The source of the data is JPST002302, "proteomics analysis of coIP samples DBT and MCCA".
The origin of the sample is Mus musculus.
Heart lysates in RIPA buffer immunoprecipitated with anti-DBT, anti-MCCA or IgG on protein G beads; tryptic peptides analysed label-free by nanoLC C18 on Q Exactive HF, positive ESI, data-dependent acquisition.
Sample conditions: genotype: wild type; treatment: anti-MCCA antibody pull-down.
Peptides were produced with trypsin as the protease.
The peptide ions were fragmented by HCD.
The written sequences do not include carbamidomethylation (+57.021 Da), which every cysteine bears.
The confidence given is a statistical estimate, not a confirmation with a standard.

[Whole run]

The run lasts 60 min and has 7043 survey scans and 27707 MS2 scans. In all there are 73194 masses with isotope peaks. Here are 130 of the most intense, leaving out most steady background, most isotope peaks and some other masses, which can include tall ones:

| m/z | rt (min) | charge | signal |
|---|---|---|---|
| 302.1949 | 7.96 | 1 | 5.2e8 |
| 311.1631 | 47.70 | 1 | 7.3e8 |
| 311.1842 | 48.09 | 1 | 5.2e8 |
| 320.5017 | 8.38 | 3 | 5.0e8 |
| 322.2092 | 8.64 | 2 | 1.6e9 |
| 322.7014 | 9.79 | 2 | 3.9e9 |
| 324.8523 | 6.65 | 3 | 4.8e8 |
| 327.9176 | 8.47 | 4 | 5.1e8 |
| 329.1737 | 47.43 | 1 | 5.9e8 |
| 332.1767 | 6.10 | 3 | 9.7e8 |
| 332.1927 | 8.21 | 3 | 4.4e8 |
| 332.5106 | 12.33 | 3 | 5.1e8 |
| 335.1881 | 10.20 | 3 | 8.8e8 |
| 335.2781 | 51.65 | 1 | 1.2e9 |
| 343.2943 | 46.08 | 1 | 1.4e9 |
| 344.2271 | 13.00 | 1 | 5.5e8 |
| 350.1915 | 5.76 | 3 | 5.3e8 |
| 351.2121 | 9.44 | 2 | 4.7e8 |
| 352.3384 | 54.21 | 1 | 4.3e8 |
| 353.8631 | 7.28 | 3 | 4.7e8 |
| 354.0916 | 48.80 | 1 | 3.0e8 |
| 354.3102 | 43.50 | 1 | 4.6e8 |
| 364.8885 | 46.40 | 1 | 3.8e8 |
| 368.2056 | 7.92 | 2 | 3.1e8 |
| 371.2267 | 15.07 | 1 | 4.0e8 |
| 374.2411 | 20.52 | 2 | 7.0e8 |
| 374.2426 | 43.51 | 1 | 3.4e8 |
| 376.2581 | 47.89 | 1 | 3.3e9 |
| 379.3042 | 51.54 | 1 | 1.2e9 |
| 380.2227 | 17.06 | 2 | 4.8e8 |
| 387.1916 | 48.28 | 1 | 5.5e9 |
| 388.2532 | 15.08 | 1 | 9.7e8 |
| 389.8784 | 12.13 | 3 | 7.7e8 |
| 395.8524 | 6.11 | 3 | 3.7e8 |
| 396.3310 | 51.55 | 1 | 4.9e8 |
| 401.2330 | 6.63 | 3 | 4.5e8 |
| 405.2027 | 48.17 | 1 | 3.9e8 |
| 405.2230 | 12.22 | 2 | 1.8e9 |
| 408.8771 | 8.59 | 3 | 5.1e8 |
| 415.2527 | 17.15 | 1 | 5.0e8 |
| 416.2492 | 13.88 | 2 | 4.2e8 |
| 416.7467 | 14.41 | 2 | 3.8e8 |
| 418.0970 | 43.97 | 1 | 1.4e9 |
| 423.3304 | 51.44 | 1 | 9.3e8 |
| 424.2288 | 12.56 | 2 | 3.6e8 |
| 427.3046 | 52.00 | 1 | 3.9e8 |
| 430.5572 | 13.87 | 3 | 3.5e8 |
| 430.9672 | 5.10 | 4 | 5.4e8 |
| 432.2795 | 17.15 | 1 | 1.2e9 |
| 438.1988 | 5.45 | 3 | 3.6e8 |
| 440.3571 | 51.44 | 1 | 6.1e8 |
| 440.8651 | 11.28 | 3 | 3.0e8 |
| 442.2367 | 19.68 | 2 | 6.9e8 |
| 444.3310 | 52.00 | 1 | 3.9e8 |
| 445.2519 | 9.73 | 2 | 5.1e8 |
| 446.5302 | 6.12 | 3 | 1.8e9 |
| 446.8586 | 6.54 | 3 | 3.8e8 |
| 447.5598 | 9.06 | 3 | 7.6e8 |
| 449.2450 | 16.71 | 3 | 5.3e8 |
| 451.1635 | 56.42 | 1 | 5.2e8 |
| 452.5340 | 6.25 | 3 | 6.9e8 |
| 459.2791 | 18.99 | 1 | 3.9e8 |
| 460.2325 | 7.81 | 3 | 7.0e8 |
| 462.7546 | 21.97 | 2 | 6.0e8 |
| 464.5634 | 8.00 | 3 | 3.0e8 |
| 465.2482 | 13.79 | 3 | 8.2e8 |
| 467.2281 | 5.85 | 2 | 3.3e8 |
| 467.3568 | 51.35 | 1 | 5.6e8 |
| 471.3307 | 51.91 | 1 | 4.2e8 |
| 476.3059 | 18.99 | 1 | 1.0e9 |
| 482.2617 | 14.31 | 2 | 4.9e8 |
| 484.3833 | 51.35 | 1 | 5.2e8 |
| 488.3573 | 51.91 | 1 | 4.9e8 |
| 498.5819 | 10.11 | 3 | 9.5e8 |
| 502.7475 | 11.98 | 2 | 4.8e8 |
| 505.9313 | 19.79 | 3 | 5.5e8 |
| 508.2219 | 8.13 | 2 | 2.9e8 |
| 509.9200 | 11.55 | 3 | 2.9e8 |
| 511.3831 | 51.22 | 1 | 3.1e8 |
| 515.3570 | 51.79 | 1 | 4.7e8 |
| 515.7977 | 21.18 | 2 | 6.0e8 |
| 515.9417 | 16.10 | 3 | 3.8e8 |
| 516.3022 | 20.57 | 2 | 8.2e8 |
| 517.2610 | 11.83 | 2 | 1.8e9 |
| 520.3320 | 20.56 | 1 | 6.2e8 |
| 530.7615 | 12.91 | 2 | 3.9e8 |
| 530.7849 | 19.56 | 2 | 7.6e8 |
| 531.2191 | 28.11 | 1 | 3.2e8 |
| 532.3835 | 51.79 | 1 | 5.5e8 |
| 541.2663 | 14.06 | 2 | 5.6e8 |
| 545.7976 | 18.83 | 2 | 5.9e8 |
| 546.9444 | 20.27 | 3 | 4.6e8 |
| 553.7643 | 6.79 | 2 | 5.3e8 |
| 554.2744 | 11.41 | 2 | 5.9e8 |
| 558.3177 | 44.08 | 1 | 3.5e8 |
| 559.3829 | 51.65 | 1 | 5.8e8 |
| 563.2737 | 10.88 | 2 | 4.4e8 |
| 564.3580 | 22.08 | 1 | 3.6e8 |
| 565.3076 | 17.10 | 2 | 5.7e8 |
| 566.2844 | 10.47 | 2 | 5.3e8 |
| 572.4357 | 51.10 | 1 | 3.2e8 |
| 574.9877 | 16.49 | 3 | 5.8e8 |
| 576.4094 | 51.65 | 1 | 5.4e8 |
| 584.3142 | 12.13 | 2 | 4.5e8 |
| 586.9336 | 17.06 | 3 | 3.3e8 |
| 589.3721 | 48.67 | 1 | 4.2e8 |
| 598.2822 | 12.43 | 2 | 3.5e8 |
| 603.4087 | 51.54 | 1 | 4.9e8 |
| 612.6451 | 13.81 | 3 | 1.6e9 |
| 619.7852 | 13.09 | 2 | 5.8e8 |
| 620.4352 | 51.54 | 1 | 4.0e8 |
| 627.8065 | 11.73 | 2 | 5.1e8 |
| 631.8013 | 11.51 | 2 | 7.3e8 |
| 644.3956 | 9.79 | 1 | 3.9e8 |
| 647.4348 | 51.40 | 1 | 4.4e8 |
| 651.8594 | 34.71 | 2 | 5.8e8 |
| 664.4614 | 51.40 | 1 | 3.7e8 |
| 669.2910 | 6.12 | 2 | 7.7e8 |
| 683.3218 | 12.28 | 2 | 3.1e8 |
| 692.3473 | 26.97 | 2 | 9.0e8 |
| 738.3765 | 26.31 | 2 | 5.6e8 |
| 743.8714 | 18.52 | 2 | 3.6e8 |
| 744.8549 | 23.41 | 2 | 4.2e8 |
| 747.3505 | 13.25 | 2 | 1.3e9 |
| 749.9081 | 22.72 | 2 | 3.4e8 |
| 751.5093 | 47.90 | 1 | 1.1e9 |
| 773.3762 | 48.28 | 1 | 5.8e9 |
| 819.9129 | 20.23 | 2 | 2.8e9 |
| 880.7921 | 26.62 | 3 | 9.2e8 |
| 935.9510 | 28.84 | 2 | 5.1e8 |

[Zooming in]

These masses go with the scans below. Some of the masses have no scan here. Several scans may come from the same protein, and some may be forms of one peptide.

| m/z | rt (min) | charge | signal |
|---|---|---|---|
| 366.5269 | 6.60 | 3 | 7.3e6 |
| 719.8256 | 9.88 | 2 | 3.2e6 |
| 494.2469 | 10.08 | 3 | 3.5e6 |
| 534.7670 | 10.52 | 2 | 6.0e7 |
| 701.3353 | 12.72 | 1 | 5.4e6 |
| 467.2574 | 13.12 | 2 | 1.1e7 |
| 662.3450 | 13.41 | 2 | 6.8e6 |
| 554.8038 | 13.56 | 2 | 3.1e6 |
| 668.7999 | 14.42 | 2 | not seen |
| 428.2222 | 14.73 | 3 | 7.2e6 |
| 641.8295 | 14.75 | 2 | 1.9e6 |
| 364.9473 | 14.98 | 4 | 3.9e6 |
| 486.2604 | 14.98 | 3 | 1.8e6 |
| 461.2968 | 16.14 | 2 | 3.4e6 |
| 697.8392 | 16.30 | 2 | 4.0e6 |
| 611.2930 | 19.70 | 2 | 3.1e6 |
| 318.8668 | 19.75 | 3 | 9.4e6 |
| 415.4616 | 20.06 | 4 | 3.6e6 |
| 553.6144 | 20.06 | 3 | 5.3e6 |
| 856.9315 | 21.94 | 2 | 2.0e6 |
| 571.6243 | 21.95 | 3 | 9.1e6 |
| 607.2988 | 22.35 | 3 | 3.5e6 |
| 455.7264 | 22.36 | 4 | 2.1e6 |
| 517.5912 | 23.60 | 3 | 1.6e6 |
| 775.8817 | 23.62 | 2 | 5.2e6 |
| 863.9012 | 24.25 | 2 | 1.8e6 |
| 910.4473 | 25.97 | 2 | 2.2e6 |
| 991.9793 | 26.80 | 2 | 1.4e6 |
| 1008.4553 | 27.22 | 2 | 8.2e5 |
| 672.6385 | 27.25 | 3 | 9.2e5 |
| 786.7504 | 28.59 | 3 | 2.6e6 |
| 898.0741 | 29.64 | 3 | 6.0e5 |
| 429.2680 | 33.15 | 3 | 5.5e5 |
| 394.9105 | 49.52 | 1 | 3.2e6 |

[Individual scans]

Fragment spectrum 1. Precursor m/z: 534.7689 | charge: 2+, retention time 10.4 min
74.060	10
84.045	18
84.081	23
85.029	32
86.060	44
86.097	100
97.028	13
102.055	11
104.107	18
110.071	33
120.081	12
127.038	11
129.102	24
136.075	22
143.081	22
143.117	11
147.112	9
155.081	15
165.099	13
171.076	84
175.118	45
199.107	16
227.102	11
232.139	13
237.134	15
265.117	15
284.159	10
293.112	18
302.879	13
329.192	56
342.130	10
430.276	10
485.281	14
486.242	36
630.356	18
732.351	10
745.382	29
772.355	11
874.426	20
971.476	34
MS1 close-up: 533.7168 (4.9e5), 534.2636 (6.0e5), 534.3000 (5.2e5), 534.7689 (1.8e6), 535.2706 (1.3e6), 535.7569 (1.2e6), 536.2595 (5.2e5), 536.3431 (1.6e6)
Peak labels:
175.118  y1
232.139  y2
430.276  y4
630.356  y6
745.382  y7
874.426  y8
971.476  y9
486.242  y9^2
342.130  int(PED)
84.045  immonium E-H2O
102.055  immonium E
Top candidate: PPEDAEVVGR
P(correct): 99%
Source protein: Obscurin (Obscn, A2AAJ9)

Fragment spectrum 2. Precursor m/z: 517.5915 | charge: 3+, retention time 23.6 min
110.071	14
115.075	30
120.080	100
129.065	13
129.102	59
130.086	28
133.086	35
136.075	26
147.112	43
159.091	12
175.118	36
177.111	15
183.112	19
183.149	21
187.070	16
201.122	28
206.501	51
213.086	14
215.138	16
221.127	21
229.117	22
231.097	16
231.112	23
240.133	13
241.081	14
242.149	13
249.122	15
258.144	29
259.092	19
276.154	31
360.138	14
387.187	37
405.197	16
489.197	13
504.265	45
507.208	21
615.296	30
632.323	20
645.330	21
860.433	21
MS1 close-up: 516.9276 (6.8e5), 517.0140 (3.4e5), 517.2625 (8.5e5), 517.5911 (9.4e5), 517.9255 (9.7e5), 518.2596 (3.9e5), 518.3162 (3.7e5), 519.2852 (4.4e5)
Peak labels:
147.112  y1
276.154  y2
405.197  y3
504.265  y4
632.323  y5
860.433  y7
249.122  b2
507.208  b4
129.102  y1-H2O
130.086  y1-NH3
258.144  y2-H2O
387.187  y3-H2O
615.296  y5-NH3
231.112  b2-H2O
489.197  b4-H2O
221.127  a2
187.070  int(AD)
201.122  int(DL-CO)
213.086  int(TE-H2O)
229.117  int(DL)
231.097  int(TE)
241.081  int(EE-H2O)
242.149  int(LQ)
259.092  int(EE)
360.138  int(TEE)
120.080  immonium F
Top candidate: FTEELADLQVEEK
P(correct): 99%
Source protein: Obscurin (Obscn, A2AAJ9)

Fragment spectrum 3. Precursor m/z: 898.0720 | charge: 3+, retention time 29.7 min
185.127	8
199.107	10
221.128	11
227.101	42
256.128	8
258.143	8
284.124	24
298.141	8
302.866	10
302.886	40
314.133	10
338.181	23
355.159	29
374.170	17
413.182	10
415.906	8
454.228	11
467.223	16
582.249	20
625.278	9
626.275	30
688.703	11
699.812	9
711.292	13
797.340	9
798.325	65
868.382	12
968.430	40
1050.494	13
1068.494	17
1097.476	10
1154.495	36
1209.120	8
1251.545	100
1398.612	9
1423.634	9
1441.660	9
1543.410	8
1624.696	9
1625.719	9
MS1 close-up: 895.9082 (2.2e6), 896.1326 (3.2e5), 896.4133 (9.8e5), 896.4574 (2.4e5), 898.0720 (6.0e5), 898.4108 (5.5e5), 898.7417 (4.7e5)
Peak labels:
338.181  y2
467.223  y3
582.249  y4
711.292  y5
798.325  y6
968.430  y8
1097.476  y9
1154.495  y10
1251.545  y11
626.275  y11^2
1398.612  y12
699.812  y12^2
1624.696  y14
1068.494  b10
1441.660  b13
1050.494  b10-H2O
199.107  int(PT)
227.101  int(PE)
256.128  int(GPT)
258.143  int(AVS)
284.124  int(PGE)
314.133  int(SPE)
355.159  int(PGEA)
374.170  int(PEF)
413.182  int(PEW)
454.228  int(PGEAV)
625.278  int(PTEAPE)
Top candidate: LSPEWGPTEAPEFPGEAVSEDEYR
P(correct): 90%
Source protein: Obscurin (Obscn, A2AAJ9)

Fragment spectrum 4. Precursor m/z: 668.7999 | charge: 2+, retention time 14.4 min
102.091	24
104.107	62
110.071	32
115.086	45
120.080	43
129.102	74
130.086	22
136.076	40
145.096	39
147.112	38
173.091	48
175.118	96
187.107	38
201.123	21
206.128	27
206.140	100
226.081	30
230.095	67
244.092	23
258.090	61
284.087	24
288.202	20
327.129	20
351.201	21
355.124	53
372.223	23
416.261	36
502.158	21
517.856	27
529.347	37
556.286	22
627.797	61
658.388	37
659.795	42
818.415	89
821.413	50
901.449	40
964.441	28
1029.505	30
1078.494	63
Peak labels:
175.118  y1
288.202  y2
416.261  y3
529.347  y4
658.388  y5
818.415  y6
244.092  b2
901.449  y7-CH4SO
1029.505  y9-CH4SO
226.081  b2-H2O
284.087  b3-NH3
355.124  b4-NH3
502.158  b5-NH3
659.795  precursor-H2O^2
Top candidate: QDGAM[Oxidation]CELQIR
P(correct): 99%
Source protein: Obscurin (Obscn, A2AAJ9)

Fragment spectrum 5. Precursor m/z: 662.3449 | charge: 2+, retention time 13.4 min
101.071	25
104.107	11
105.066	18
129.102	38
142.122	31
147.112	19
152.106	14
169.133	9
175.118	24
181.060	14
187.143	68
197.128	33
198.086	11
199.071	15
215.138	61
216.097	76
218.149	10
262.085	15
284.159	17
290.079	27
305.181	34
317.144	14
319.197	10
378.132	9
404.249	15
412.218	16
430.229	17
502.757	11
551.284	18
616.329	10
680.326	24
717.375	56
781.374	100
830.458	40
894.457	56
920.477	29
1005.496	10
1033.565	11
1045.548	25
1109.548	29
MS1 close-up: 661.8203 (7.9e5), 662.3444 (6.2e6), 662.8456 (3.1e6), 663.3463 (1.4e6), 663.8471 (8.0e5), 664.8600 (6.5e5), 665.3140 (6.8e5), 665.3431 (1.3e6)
Peak labels:
147.112  y1
218.149  y2
305.181  y3
404.249  y4
551.284  y5
680.326  y6
781.374  y7
894.457  y8
1109.548  y10
215.138  b2
430.229  b4
129.102  y1-H2O
616.329  y6-CH4SO
717.375  y7-CH4SO
830.458  y8-CH4SO
1005.496  y9-NH3
502.757  y9-H2O^2
1045.548  y10-CH4SO
197.128  b2-H2O
284.159  b3-H2O
412.218  b4-H2O
187.143  a2
198.086  int(SQ-H2O)
216.097  int(SQ)
317.144  int(TSQ)
378.132  int(TEM[Oxidation])
101.071  immonium Q
Top candidate: LTSQITEM[Oxidation]VSAK
P(correct): 99%
Source protein: Obscurin (Obscn, A2AAJ9)

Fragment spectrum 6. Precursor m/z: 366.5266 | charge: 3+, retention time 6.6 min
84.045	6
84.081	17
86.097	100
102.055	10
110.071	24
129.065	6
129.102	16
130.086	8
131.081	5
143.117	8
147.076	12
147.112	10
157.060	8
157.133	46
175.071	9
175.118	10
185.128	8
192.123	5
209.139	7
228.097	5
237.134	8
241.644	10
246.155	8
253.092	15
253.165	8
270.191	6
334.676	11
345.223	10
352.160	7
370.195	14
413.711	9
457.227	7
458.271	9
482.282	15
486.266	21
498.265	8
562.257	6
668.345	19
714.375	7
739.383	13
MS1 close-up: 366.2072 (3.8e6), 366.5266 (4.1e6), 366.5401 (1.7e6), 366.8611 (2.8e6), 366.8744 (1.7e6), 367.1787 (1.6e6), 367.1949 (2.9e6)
Peak labels:
175.118  y1
413.711  y7^2
457.227  y8^2
185.128  b2
157.133  a2
86.097  immonium L/I
Top candidate: ALSVDWPGPR
P(correct): 25%
Alternative assignments: DHNAKNGTIK - 5%; another sequence or form - 70%
Different peptides fit this precursor.
Source protein: Kinesin-like protein KIFC3 (Kifc3, O35231), if the peptide is right

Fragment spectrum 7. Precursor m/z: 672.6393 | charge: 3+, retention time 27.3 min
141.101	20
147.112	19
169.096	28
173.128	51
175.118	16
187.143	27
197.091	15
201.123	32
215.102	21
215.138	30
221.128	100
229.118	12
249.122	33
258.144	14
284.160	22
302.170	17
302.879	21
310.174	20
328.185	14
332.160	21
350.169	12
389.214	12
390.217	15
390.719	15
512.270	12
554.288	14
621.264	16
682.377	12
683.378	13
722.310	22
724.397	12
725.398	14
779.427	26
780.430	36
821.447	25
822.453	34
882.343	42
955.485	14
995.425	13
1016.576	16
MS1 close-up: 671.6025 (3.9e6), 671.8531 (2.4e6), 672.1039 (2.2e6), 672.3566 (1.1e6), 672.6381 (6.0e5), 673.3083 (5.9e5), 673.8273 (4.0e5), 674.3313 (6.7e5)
Peak labels:
147.112  y1
621.264  y5
722.310  y6
882.343  y7
995.425  y8
201.123  b2
302.170  b3
258.144  y2-H2O
284.160  b3-H2O
173.128  a2
Top candidate: SLTIADAGEYLCTCGQEK
P(correct): 90%
Source protein: Obscurin (Obscn, A2AAJ9)

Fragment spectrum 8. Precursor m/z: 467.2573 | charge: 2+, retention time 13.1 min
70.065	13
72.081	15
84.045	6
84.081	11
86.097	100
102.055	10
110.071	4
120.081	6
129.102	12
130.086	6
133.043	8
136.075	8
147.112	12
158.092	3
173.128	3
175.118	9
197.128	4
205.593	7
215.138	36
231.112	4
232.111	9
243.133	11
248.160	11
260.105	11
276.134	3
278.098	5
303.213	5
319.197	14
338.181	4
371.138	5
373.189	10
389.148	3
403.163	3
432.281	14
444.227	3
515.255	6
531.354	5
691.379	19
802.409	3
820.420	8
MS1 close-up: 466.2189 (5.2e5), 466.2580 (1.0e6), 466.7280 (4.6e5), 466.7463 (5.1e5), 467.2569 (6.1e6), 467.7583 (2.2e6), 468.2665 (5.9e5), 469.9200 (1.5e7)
Peak labels:
147.112  y1
248.160  y2
319.197  y3
432.281  y4
691.379  y6
820.420  y7
243.133  b2
403.163  b3
129.102  y1-H2O
130.086  y1-NH3
802.409  y7-H2O
215.138  a2
232.111  int(CV-CO)
260.105  int(CV)
371.138  int(ECV-H2O)
373.189  int(CVL)
389.148  int(ECV)
444.227  int(CVLA)
72.081  immonium V
84.045  immonium E-H2O
84.081  immonium K-NH3
86.097  immonium L/I
102.055  immonium E
133.043  immonium C(cam)
Top candidate: LECVLATK
P(correct): 99%
Source protein: Obscurin (Obscn, A2AAJ9)

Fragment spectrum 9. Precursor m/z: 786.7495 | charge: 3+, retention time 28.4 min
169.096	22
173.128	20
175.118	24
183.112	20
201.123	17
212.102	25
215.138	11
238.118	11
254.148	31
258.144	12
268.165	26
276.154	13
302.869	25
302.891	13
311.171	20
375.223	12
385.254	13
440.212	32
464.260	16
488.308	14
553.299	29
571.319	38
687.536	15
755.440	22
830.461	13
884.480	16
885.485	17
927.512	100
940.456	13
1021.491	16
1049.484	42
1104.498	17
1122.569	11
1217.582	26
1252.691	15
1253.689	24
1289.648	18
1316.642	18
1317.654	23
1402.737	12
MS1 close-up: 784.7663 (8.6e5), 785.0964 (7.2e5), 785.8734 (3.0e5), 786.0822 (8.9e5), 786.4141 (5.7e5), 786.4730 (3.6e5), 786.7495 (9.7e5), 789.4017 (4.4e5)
Peak labels:
175.118  y1
385.254  y3
571.319  y5
755.440  y7
884.480  y8
1252.691  y12
940.456  b8
885.485  y8 iso1
1253.689  y12 iso1
Top candidate: LHVSLM[Oxidation]ENYPGTLEALGEPIR isolated at M+3
P(correct): 80%
Alternative assignments: another sequence or form - 20%
Source protein: Obscurin (Obscn, A2AAJ9), if the peptide is right

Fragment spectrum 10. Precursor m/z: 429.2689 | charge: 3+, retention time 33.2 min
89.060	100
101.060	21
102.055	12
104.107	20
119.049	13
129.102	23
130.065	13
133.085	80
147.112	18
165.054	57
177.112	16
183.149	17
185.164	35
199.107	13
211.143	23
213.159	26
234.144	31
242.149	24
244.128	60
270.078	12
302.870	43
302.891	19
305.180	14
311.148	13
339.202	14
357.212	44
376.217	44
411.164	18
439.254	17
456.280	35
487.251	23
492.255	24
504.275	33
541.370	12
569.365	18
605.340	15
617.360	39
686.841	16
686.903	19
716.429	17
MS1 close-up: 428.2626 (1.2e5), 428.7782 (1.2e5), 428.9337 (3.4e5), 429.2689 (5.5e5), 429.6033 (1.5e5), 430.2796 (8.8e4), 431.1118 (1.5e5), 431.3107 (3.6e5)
Peak labels:
147.112  y1
234.144  y2
305.180  y3
376.217  y4
504.275  y5
617.360  y6
716.429  y7
244.128  b3
357.212  b4
456.280  b5
569.365  b6
129.102  y1-H2O
487.251  y5-NH3
339.202  b4-H2O
541.370  a6
Top candidate: SGVLVLVIQAASK isolated at M+1
P(correct): 99%
Source protein: Obscurin (Obscn, A2AAJ9)

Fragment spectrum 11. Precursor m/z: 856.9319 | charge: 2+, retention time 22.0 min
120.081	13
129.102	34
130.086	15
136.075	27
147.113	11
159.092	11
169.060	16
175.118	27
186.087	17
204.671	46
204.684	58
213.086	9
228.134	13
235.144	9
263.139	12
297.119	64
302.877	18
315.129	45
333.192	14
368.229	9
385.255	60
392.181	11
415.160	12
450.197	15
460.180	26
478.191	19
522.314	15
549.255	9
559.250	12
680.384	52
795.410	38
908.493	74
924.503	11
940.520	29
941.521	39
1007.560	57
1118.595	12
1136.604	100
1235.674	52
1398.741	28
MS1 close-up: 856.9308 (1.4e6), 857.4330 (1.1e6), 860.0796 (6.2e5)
Peak labels:
175.118  y1
385.255  y3
522.314  y4
680.384  y6
795.410  y7
908.493  y8
1007.560  y9
1136.604  y10
1235.674  y11
1398.741  y12
315.129  b3
478.191  b4
368.229  y3-NH3
1118.595  y10-H2O
169.060  b2-H2O
297.119  b3-H2O
460.180  b4-H2O
559.250  b5-H2O
450.197  a4
186.087  int(GQ)
235.144  int(YV-CO)
263.139  int(YV)
392.181  int(YVE)
136.075  immonium Y
Top candidate: EGQYVEVLDSAHPLR
P(correct): 99%
Source protein: Obscurin (Obscn, A2AAJ9)

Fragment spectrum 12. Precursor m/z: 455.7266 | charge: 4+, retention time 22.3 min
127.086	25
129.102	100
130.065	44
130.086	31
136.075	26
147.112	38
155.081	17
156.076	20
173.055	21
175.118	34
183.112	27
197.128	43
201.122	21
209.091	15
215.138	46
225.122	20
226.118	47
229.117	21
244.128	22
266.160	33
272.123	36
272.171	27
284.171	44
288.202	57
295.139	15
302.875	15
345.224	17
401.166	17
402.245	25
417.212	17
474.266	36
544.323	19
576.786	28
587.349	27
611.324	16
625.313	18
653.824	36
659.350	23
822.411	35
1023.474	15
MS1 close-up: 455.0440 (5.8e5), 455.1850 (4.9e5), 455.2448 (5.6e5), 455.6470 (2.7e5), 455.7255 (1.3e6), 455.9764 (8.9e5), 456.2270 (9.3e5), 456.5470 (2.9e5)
Peak labels:
147.112  y1
284.171  y2
544.323  y4
659.350  y5
822.411  y6
576.786  y9^2
625.313  y10^2
417.212  y10^3
653.824  y11^2
173.055  b2
272.123  b3
401.166  b4
129.102  y1-H2O
130.086  y1-NH3
266.160  y2-H2O
244.128  a3
136.075  immonium Y
Top candidate: DGVELGPSDKYDFLHK
P(correct): 99%
Source protein: Obscurin (Obscn, A2AAJ9)

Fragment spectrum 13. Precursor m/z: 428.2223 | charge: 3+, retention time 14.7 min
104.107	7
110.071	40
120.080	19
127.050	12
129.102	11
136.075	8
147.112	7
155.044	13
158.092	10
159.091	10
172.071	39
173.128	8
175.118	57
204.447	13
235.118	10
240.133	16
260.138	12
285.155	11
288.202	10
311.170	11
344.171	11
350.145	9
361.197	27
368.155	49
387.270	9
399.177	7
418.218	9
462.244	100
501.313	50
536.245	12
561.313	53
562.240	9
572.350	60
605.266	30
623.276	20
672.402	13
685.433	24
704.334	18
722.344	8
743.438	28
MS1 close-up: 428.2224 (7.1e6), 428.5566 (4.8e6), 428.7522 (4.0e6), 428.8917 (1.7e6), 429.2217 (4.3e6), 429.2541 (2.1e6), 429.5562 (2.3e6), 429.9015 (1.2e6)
Peak labels:
175.118  y1
361.197  y2
462.244  y3
561.313  y4
368.155  b3
536.245  b5
623.276  b6
722.344  b7
158.092  y1-NH3
344.171  y2-NH3
350.145  b3-H2O
605.266  b6-H2O
704.334  b7-H2O
235.118  int(HP)
110.071  immonium H
159.091  immonium W
Top candidate: TEHPASVVTWR
P(correct): 99%
Source protein: Obscurin (Obscn, A2AAJ9)
Probably co-isolated: GNLANVIR, charge 2, m/z 428.75; its peaks: b2 172.071, b3 285.155, y2 288.202, y3 387.270, y4 501.313, y5 572.350, y6 685.433

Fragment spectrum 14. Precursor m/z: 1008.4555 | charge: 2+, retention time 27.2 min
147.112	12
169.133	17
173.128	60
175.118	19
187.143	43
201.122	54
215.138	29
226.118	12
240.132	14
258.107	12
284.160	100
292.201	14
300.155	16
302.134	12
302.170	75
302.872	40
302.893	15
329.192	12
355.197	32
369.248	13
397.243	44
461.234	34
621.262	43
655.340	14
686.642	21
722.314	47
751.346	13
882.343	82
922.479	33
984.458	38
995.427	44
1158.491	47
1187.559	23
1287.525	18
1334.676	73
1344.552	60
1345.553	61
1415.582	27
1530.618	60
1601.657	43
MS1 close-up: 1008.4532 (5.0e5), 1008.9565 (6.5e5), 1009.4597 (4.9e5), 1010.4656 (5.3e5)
Same neutral mass as scan 7, at another charge and at about the same time. The peaks in common include that scan's b2, b3, y1, y5, y6, y7 and y8.
Peak labels:
147.112  y1
461.234  y4
621.262  y5
722.314  y6
882.343  y7
995.427  y8
1158.491  y9
1287.525  y10
1344.552  y11
1415.582  y12
1530.618  y13
1601.657  y14
201.122  b2
302.170  b3
284.160  b3-H2O
397.243  b4-H2O
173.128  a2
187.143  int(LT-CO)
215.138  int(LT)
258.107  int(QE)
300.155  int(IAD)
1345.553  y11 iso1
Top candidate: SLTIADAGEYLCTCGQEK
P(correct): 99%
Source protein: Obscurin (Obscn, A2AAJ9)

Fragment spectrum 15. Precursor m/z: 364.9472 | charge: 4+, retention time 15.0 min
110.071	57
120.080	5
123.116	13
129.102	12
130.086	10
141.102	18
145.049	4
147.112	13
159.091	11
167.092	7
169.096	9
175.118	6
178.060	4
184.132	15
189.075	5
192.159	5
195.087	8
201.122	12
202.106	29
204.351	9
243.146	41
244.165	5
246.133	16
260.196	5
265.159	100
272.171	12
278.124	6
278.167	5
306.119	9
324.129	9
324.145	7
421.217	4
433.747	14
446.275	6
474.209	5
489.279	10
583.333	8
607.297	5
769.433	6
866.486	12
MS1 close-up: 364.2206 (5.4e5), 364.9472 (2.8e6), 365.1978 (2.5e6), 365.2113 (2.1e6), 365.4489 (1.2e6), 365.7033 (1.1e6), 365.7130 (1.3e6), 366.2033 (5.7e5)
Peak labels:
147.112  y1
260.196  y2
446.275  y3
583.333  y4
769.433  y6
866.486  y7
433.747  y7^2
129.102  y1-H2O
130.086  y1-NH3
201.122  a2
306.119  int(EGH-H2O)
324.129  int(EGH)
421.217  int(PSVH)
607.297  int(PSVHW)
110.071  immonium H
159.091  immonium W
Top candidate: VEGHPAPSVHWLK
P(correct): 99%
Source protein: Obscurin (Obscn, A2AAJ9)

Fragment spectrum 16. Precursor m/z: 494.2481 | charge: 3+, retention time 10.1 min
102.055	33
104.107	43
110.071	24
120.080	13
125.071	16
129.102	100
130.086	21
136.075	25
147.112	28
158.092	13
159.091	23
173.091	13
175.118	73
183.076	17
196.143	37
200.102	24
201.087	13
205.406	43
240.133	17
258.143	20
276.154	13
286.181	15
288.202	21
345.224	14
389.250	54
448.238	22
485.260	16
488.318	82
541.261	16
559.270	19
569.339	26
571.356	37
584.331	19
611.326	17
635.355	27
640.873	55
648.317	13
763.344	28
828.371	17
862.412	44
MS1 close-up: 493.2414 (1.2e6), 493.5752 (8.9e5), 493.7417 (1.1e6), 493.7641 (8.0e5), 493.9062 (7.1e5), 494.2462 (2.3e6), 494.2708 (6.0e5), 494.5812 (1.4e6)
Peak labels:
175.118  y1
288.202  y2
389.250  y3
488.318  y4
635.355  y5
258.143  b2
559.270  b5
158.092  y1-NH3
571.356  y5-CH4SO
240.133  b2-H2O
541.261  b5-H2O
828.371  b8-H2O
102.055  immonium E
Top candidate: KEEATEGTM[Oxidation]VTLR
P(correct): 99%
Source protein: Obscurin (Obscn, A2AAJ9)

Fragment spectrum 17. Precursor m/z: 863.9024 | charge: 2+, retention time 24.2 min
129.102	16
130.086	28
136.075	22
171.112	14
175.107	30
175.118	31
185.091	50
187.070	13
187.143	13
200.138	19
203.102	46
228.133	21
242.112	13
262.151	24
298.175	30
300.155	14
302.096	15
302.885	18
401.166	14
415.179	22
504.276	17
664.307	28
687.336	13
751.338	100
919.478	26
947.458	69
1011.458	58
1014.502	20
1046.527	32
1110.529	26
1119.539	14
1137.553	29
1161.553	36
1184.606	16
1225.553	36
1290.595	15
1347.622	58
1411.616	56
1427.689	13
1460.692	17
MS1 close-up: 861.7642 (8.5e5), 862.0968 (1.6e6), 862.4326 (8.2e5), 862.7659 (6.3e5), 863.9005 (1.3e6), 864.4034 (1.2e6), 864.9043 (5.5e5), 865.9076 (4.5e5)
Peak labels:
175.118  y1
262.151  y2
504.276  y4
664.307  y5
751.338  y6
1011.458  y8
1110.529  y9
1225.553  y10
1411.616  y12
203.102  b2
947.458  y8-CH4SO
1046.527  y9-CH4SO
1161.553  y10-CH4SO
1290.595  y11-CH4SO
1347.622  y12-CH4SO
185.091  b2-H2O
298.175  b3-H2O
175.107  a2
171.112  int(LG)
187.070  int(GE)
300.155  int(LGE)
302.096  int(GED)
401.166  int(GEDV)
415.179  int(LGED)
Top candidate: TTLGEDVM[Oxidation]LSCELSR
P(correct): 99%
Source protein: Obscurin (Obscn, A2AAJ9)

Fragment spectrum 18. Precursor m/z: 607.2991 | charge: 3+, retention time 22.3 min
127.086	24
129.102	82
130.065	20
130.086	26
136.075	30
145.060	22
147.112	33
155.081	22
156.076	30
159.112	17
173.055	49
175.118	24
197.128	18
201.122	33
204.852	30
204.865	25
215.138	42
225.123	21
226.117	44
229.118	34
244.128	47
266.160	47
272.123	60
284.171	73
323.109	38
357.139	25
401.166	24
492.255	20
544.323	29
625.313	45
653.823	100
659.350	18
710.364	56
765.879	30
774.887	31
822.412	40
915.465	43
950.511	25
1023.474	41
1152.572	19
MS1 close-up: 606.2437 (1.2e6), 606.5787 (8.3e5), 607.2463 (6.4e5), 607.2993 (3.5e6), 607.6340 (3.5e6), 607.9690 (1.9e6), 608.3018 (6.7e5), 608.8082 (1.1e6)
The same neutral mass as scan 12, in a different charge state and at about the same time. Recurring here: that scan's b4, y1, y2, y4, y5, y6, y10^2 and y11^2.
Peak labels:
147.112  y1
284.171  y2
544.323  y4
659.350  y5
822.412  y6
950.511  y7
1152.572  y9
625.313  y10^2
653.823  y11^2
710.364  y12^2
774.887  y13^2
173.055  b2
272.123  b3
401.166  b4
129.102  y1-H2O
130.086  y1-NH3
266.160  y2-H2O
765.879  y13-H2O^2
145.060  a2
244.128  a3
127.086  int(GP-CO)
155.081  int(GP)
201.122  int(VE-CO)
229.118  int(VE)
357.139  int(GPSD)
136.075  immonium Y
Top candidate: DGVELGPSDKYDFLHK
P(correct): 99%
Source protein: Obscurin (Obscn, A2AAJ9)

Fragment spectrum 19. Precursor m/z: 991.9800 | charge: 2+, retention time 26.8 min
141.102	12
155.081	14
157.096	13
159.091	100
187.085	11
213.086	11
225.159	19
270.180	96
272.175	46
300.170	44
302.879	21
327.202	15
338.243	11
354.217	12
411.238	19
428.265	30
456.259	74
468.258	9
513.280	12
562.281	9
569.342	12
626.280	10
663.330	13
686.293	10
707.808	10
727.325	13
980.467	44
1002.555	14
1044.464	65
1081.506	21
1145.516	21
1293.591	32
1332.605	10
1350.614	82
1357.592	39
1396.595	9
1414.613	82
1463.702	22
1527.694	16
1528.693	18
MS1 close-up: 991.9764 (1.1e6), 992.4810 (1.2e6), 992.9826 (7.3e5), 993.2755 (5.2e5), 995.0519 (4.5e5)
Peak labels:
626.280  y6
727.325  y7
1044.464  y10
1145.516  y11
1357.592  y13
1414.613  y14
707.808  y14^2
1527.694  y15
157.096  b2
270.180  b3
456.259  b4
569.342  b5
562.281  y6-CH4SO
663.330  y7-CH4SO
980.467  y10-CH4SO
1081.506  y11-CH4SO
1293.591  y13-CH4SO
1350.614  y14-CH4SO
1396.595  y14-H2O
1463.702  y15-CH4SO
428.265  a4
155.081  int(GP)
213.086  int(PD)
272.175  int(LW-CO)
300.170  int(LW)
159.091  immonium W
1528.693  y15 iso1
Top candidate: GVLWIGPDTPGYTM[Oxidation]ASSSK
P(correct): 99%
Source protein: Obscurin (Obscn, A2AAJ9)

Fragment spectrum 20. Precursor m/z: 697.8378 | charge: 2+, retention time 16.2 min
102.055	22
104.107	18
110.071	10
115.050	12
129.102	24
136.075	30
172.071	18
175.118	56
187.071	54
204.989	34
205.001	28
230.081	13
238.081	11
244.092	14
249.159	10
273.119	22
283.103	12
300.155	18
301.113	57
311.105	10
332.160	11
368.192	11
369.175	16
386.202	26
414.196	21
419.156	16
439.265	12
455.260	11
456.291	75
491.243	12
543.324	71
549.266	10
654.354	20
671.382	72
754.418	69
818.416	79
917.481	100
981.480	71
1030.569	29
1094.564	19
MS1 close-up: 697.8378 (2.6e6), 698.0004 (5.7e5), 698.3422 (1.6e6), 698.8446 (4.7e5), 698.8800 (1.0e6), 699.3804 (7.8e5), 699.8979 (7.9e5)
Peak labels:
175.118  y1
456.291  y4
543.324  y5
671.382  y6
818.416  y7
981.480  y8
491.243  y8^2
1094.564  y9
115.050  b2
172.071  b3
301.113  b4
414.196  b5
439.265  y4-NH3
654.354  y6-NH3
754.418  y7-CH4SO
917.481  y8-CH4SO
1030.569  y9-CH4SO
283.103  b4-H2O
273.119  a4
386.202  a5
187.071  int(GE)
244.092  int(GGE)
300.155  int(GEL)
311.105  int(YM[Oxidation])
102.055  immonium E
136.075  immonium Y
Top candidate: GGGELYM[Oxidation]QSPALR
P(correct): 99%
Source protein: Obscurin (Obscn, A2AAJ9)

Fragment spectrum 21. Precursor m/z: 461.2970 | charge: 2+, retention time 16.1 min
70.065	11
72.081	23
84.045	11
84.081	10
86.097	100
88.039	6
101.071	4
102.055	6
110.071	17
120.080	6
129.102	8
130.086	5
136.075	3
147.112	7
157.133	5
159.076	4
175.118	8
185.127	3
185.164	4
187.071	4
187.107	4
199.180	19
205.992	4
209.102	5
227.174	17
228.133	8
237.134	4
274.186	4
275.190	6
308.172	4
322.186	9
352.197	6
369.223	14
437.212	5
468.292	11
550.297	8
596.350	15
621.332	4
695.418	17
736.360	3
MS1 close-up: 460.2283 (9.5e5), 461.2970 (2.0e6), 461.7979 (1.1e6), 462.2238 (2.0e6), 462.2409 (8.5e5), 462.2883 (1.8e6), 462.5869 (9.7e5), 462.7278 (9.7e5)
Peak labels:
175.118  y1
369.223  y3
468.292  y4
596.350  y5
695.418  y6
227.174  b2
352.197  y3-NH3
199.180  a2
228.133  int(VQ)
70.065  immonium P
72.081  immonium V
84.045  immonium Q-NH3
86.097  immonium L/I
101.071  immonium Q
Top candidate: ILVQVPPR
P(correct): 99%
Source protein: Obscurin (Obscn, A2AAJ9)

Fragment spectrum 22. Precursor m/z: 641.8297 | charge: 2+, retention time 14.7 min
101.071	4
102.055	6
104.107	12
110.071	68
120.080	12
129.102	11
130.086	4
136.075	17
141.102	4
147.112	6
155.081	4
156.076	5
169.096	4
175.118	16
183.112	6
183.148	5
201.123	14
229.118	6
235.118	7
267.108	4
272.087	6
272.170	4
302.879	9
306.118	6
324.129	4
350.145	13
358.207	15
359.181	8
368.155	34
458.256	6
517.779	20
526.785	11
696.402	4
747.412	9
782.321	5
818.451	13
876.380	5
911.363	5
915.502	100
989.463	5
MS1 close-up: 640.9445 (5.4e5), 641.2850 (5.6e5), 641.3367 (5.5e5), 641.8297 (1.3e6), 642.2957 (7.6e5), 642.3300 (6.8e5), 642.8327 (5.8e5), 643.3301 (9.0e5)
Peak labels:
175.118  y1
747.412  y6
818.451  y7
915.502  y8
458.256  y8^2
526.785  y9^2
368.155  b3
517.779  y9-H2O^2
350.145  b3-H2O
141.102  int(PA-CO)
169.096  int(PA)
183.112  int(VT-H2O)
201.123  int(VT)
235.118  int(HP)
267.108  int(EH)
102.055  immonium E
110.071  immonium H
Top candidate: TEHPASVVTWR
P(correct): 99%
Source protein: Obscurin (Obscn, A2AAJ9)

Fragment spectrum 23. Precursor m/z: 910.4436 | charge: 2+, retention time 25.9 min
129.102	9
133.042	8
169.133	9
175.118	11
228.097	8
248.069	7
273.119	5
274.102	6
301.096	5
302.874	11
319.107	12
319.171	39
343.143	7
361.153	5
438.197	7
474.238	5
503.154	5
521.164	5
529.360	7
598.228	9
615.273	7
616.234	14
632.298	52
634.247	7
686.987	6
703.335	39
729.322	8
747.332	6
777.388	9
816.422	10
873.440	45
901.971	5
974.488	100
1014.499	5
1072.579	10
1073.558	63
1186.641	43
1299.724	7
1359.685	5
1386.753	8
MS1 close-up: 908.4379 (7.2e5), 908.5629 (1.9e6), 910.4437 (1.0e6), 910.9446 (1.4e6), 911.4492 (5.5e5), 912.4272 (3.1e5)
Peak labels:
175.118  y1
319.171  y3
632.298  y6
703.335  y7
816.422  y8
873.440  y9
974.488  y10
1073.558  y11
1186.641  y12
1299.724  y13
1386.753  y14
274.102  b3
521.164  b5
634.247  b6
747.332  b7
615.273  y6-NH3
503.154  b5-H2O
616.234  b6-H2O
729.322  b7-H2O
248.069  int(CS)
301.096  int(GTC-H2O)
319.107  int(GTC)
343.143  int(CSL-H2O)
361.153  int(CSL)
474.238  int(CSLL)
133.042  immonium C(cam)
Top candidate: DGTCSLLVTGLAPTDSGR
P(correct): 99%
Source protein: Obscurin (Obscn, A2AAJ9)

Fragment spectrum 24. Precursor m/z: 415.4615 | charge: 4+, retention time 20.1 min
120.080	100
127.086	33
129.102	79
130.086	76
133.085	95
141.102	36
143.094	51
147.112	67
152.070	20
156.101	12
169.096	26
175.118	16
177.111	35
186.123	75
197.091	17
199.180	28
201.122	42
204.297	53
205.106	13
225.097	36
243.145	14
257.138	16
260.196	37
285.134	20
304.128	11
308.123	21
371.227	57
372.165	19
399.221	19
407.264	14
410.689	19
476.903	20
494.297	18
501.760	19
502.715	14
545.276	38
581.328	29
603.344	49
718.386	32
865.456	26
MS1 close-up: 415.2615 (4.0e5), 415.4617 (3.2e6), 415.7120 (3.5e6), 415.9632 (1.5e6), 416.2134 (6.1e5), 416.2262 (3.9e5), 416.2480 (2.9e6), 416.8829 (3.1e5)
Peak labels:
147.112  y1
260.196  y2
407.264  y3
494.297  y4
581.328  y5
718.386  y6
865.456  y7
501.760  y8^2
545.276  y9^2
129.102  y1-H2O
130.086  y1-NH3
197.091  b2-NH3
186.123  a2
372.165  int(SHF)
120.080  immonium F
Top candidate: NVQDISHFHSSFLK
P(correct): 99%
Source protein: Obscurin (Obscn, A2AAJ9)

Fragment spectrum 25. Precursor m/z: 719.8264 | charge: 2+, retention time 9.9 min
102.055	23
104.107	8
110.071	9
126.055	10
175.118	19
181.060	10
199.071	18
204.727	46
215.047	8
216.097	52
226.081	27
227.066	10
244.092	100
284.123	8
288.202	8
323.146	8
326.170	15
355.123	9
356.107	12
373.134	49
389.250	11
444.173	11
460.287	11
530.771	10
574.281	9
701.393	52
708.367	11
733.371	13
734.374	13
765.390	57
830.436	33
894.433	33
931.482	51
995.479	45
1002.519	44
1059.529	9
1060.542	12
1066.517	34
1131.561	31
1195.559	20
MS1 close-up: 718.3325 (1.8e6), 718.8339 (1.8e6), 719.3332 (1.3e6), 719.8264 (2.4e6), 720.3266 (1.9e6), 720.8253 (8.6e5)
Peak labels:
175.118  y1
288.202  y2
389.250  y3
460.287  y4
708.367  y6
765.390  y7
894.433  y8
995.479  y9
1066.517  y10
1195.559  y11
244.092  b2
373.134  b3
444.173  b4
701.393  y7-CH4SO
830.436  y8-CH4SO
931.482  y9-CH4SO
1002.519  y10-CH4SO
1131.561  y11-CH4SO
226.081  b2-H2O
227.066  b2-NH3
355.123  b3-H2O
356.107  b3-NH3
216.097  a2
102.055  immonium E
Top candidate: NEEATEGTM[Oxidation]ATLR
P(correct): 99%
Source protein: Obscurin (Obscn, A2AAJ9)

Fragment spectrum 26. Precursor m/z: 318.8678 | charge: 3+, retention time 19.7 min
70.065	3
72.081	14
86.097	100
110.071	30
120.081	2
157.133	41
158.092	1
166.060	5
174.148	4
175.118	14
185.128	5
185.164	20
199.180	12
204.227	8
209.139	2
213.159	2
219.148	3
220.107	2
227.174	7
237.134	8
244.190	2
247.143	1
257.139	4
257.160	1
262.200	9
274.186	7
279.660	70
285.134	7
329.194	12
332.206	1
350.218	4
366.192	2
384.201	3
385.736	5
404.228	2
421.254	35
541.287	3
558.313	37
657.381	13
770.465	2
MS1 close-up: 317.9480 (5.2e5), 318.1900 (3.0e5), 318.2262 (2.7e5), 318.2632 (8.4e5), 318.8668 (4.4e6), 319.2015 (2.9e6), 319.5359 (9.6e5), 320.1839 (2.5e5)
Peak labels:
175.118  y1
274.186  y2
421.254  y3
558.313  y4
279.660  y4^2
657.381  y5
329.194  y5^2
770.465  y6
385.736  y6^2
185.128  b2
158.092  y1-NH3
257.160  y2-NH3
404.228  y3-NH3
541.287  y4-NH3
157.133  a2
185.164  int(LV-CO)
199.180  int(LL-CO)
209.139  int(VH-CO)
213.159  int(LV)
219.148  int(FV-CO)
227.174  int(LL)
237.134  int(VH)
247.143  int(FV)
257.139  int(HF-CO)
285.134  int(HF)
350.218  int(LVH)
384.201  int(VHF)
72.081  immonium V
86.097  immonium L/I
110.071  immonium H
120.081  immonium F
Top candidate: ALLVHFVR
P(correct): 99%
Source protein: Obscurin (Obscn, A2AAJ9)

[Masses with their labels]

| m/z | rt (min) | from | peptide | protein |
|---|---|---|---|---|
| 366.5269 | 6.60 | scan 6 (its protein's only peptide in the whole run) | ALSVDWPGPR (only a guess) | Kifc3, if the peptide is right (rests on one peptide) |
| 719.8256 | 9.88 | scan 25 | NEEATEGTM[Oxidation]ATLR | Obscn |
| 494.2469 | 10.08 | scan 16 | KEEATEGTM[Oxidation]VTLR | Obscn |
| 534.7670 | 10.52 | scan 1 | PPEDAEVVGR | Obscn |
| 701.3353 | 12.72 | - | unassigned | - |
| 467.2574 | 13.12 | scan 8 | LECVLATK | Obscn |
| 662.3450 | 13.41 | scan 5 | LTSQITEM[Oxidation]VSAK | Obscn |
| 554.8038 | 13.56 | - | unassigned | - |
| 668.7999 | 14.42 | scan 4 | QDGAM[Oxidation]CELQIR | Obscn |
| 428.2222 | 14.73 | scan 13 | TEHPASVVTWR | Obscn |
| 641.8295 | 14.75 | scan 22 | TEHPASVVTWR | Obscn |
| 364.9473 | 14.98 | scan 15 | VEGHPAPSVHWLK | Obscn |
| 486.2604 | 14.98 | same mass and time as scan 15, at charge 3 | VEGHPAPSVHWLK | Obscn |
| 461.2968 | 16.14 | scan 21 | ILVQVPPR | Obscn |
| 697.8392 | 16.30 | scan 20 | GGGELYM[Oxidation]QSPALR | Obscn |
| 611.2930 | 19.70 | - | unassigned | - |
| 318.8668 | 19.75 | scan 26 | ALLVHFVR | Obscn |
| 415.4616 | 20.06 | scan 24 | NVQDISHFHSSFLK | Obscn |
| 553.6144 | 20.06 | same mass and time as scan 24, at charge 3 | NVQDISHFHSSFLK | Obscn |
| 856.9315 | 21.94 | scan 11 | EGQYVEVLDSAHPLR | Obscn |
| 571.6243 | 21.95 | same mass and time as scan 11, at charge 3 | EGQYVEVLDSAHPLR | Obscn |
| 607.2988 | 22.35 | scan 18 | DGVELGPSDKYDFLHK | Obscn |
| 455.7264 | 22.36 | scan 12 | DGVELGPSDKYDFLHK | Obscn |
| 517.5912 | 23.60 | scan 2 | FTEELADLQVEEK | Obscn |
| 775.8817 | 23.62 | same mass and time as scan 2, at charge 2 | FTEELADLQVEEK | Obscn |
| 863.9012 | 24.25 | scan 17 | TTLGEDVM[Oxidation]LSCELSR | Obscn |
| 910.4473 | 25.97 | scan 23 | DGTCSLLVTGLAPTDSGR | Obscn |
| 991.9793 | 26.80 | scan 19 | GVLWIGPDTPGYTM[Oxidation]ASSSK | Obscn |
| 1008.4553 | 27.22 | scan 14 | SLTIADAGEYLCTCGQEK | Obscn |
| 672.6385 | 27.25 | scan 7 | SLTIADAGEYLCTCGQEK | Obscn |
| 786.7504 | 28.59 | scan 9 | LHVSLM[Oxidation]ENYPGTLEALGEPIR isolated at M+3 (uncertain) | Obscn, if the peptide is right |
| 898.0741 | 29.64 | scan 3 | LSPEWGPTEAPEFPGEAVSEDEYR | Obscn |
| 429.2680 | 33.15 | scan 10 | SGVLVLVIQAASK isolated at M+1 | Obscn |
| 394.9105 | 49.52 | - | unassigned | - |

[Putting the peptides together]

- Scans 1, 2, 3, 4, 5, 7, 8, 10, 11, 12, 13, 14, 15, 16, 17, 18, 19, 20, 21, 22, 23, 24, 25 and 26: 21 peptides of Obscurin (Obscn, A2AAJ9). These scans cover residues 3114-3129, 3270-3284, 3350-3362, 3371-3381, 3791-3798, 3853-3870, 4051-4063, 4091-4101, 4403-4415, 5471-5480, 5866-5873, 5900-5917, 6343-6355, 6361-6379, 6488-6499, 6574-6588, 6617-6640, 6692-6705, 7051-7058, 7111-7123 and 7142-7154 of its 8886 residues. Scan 9 may belong here too.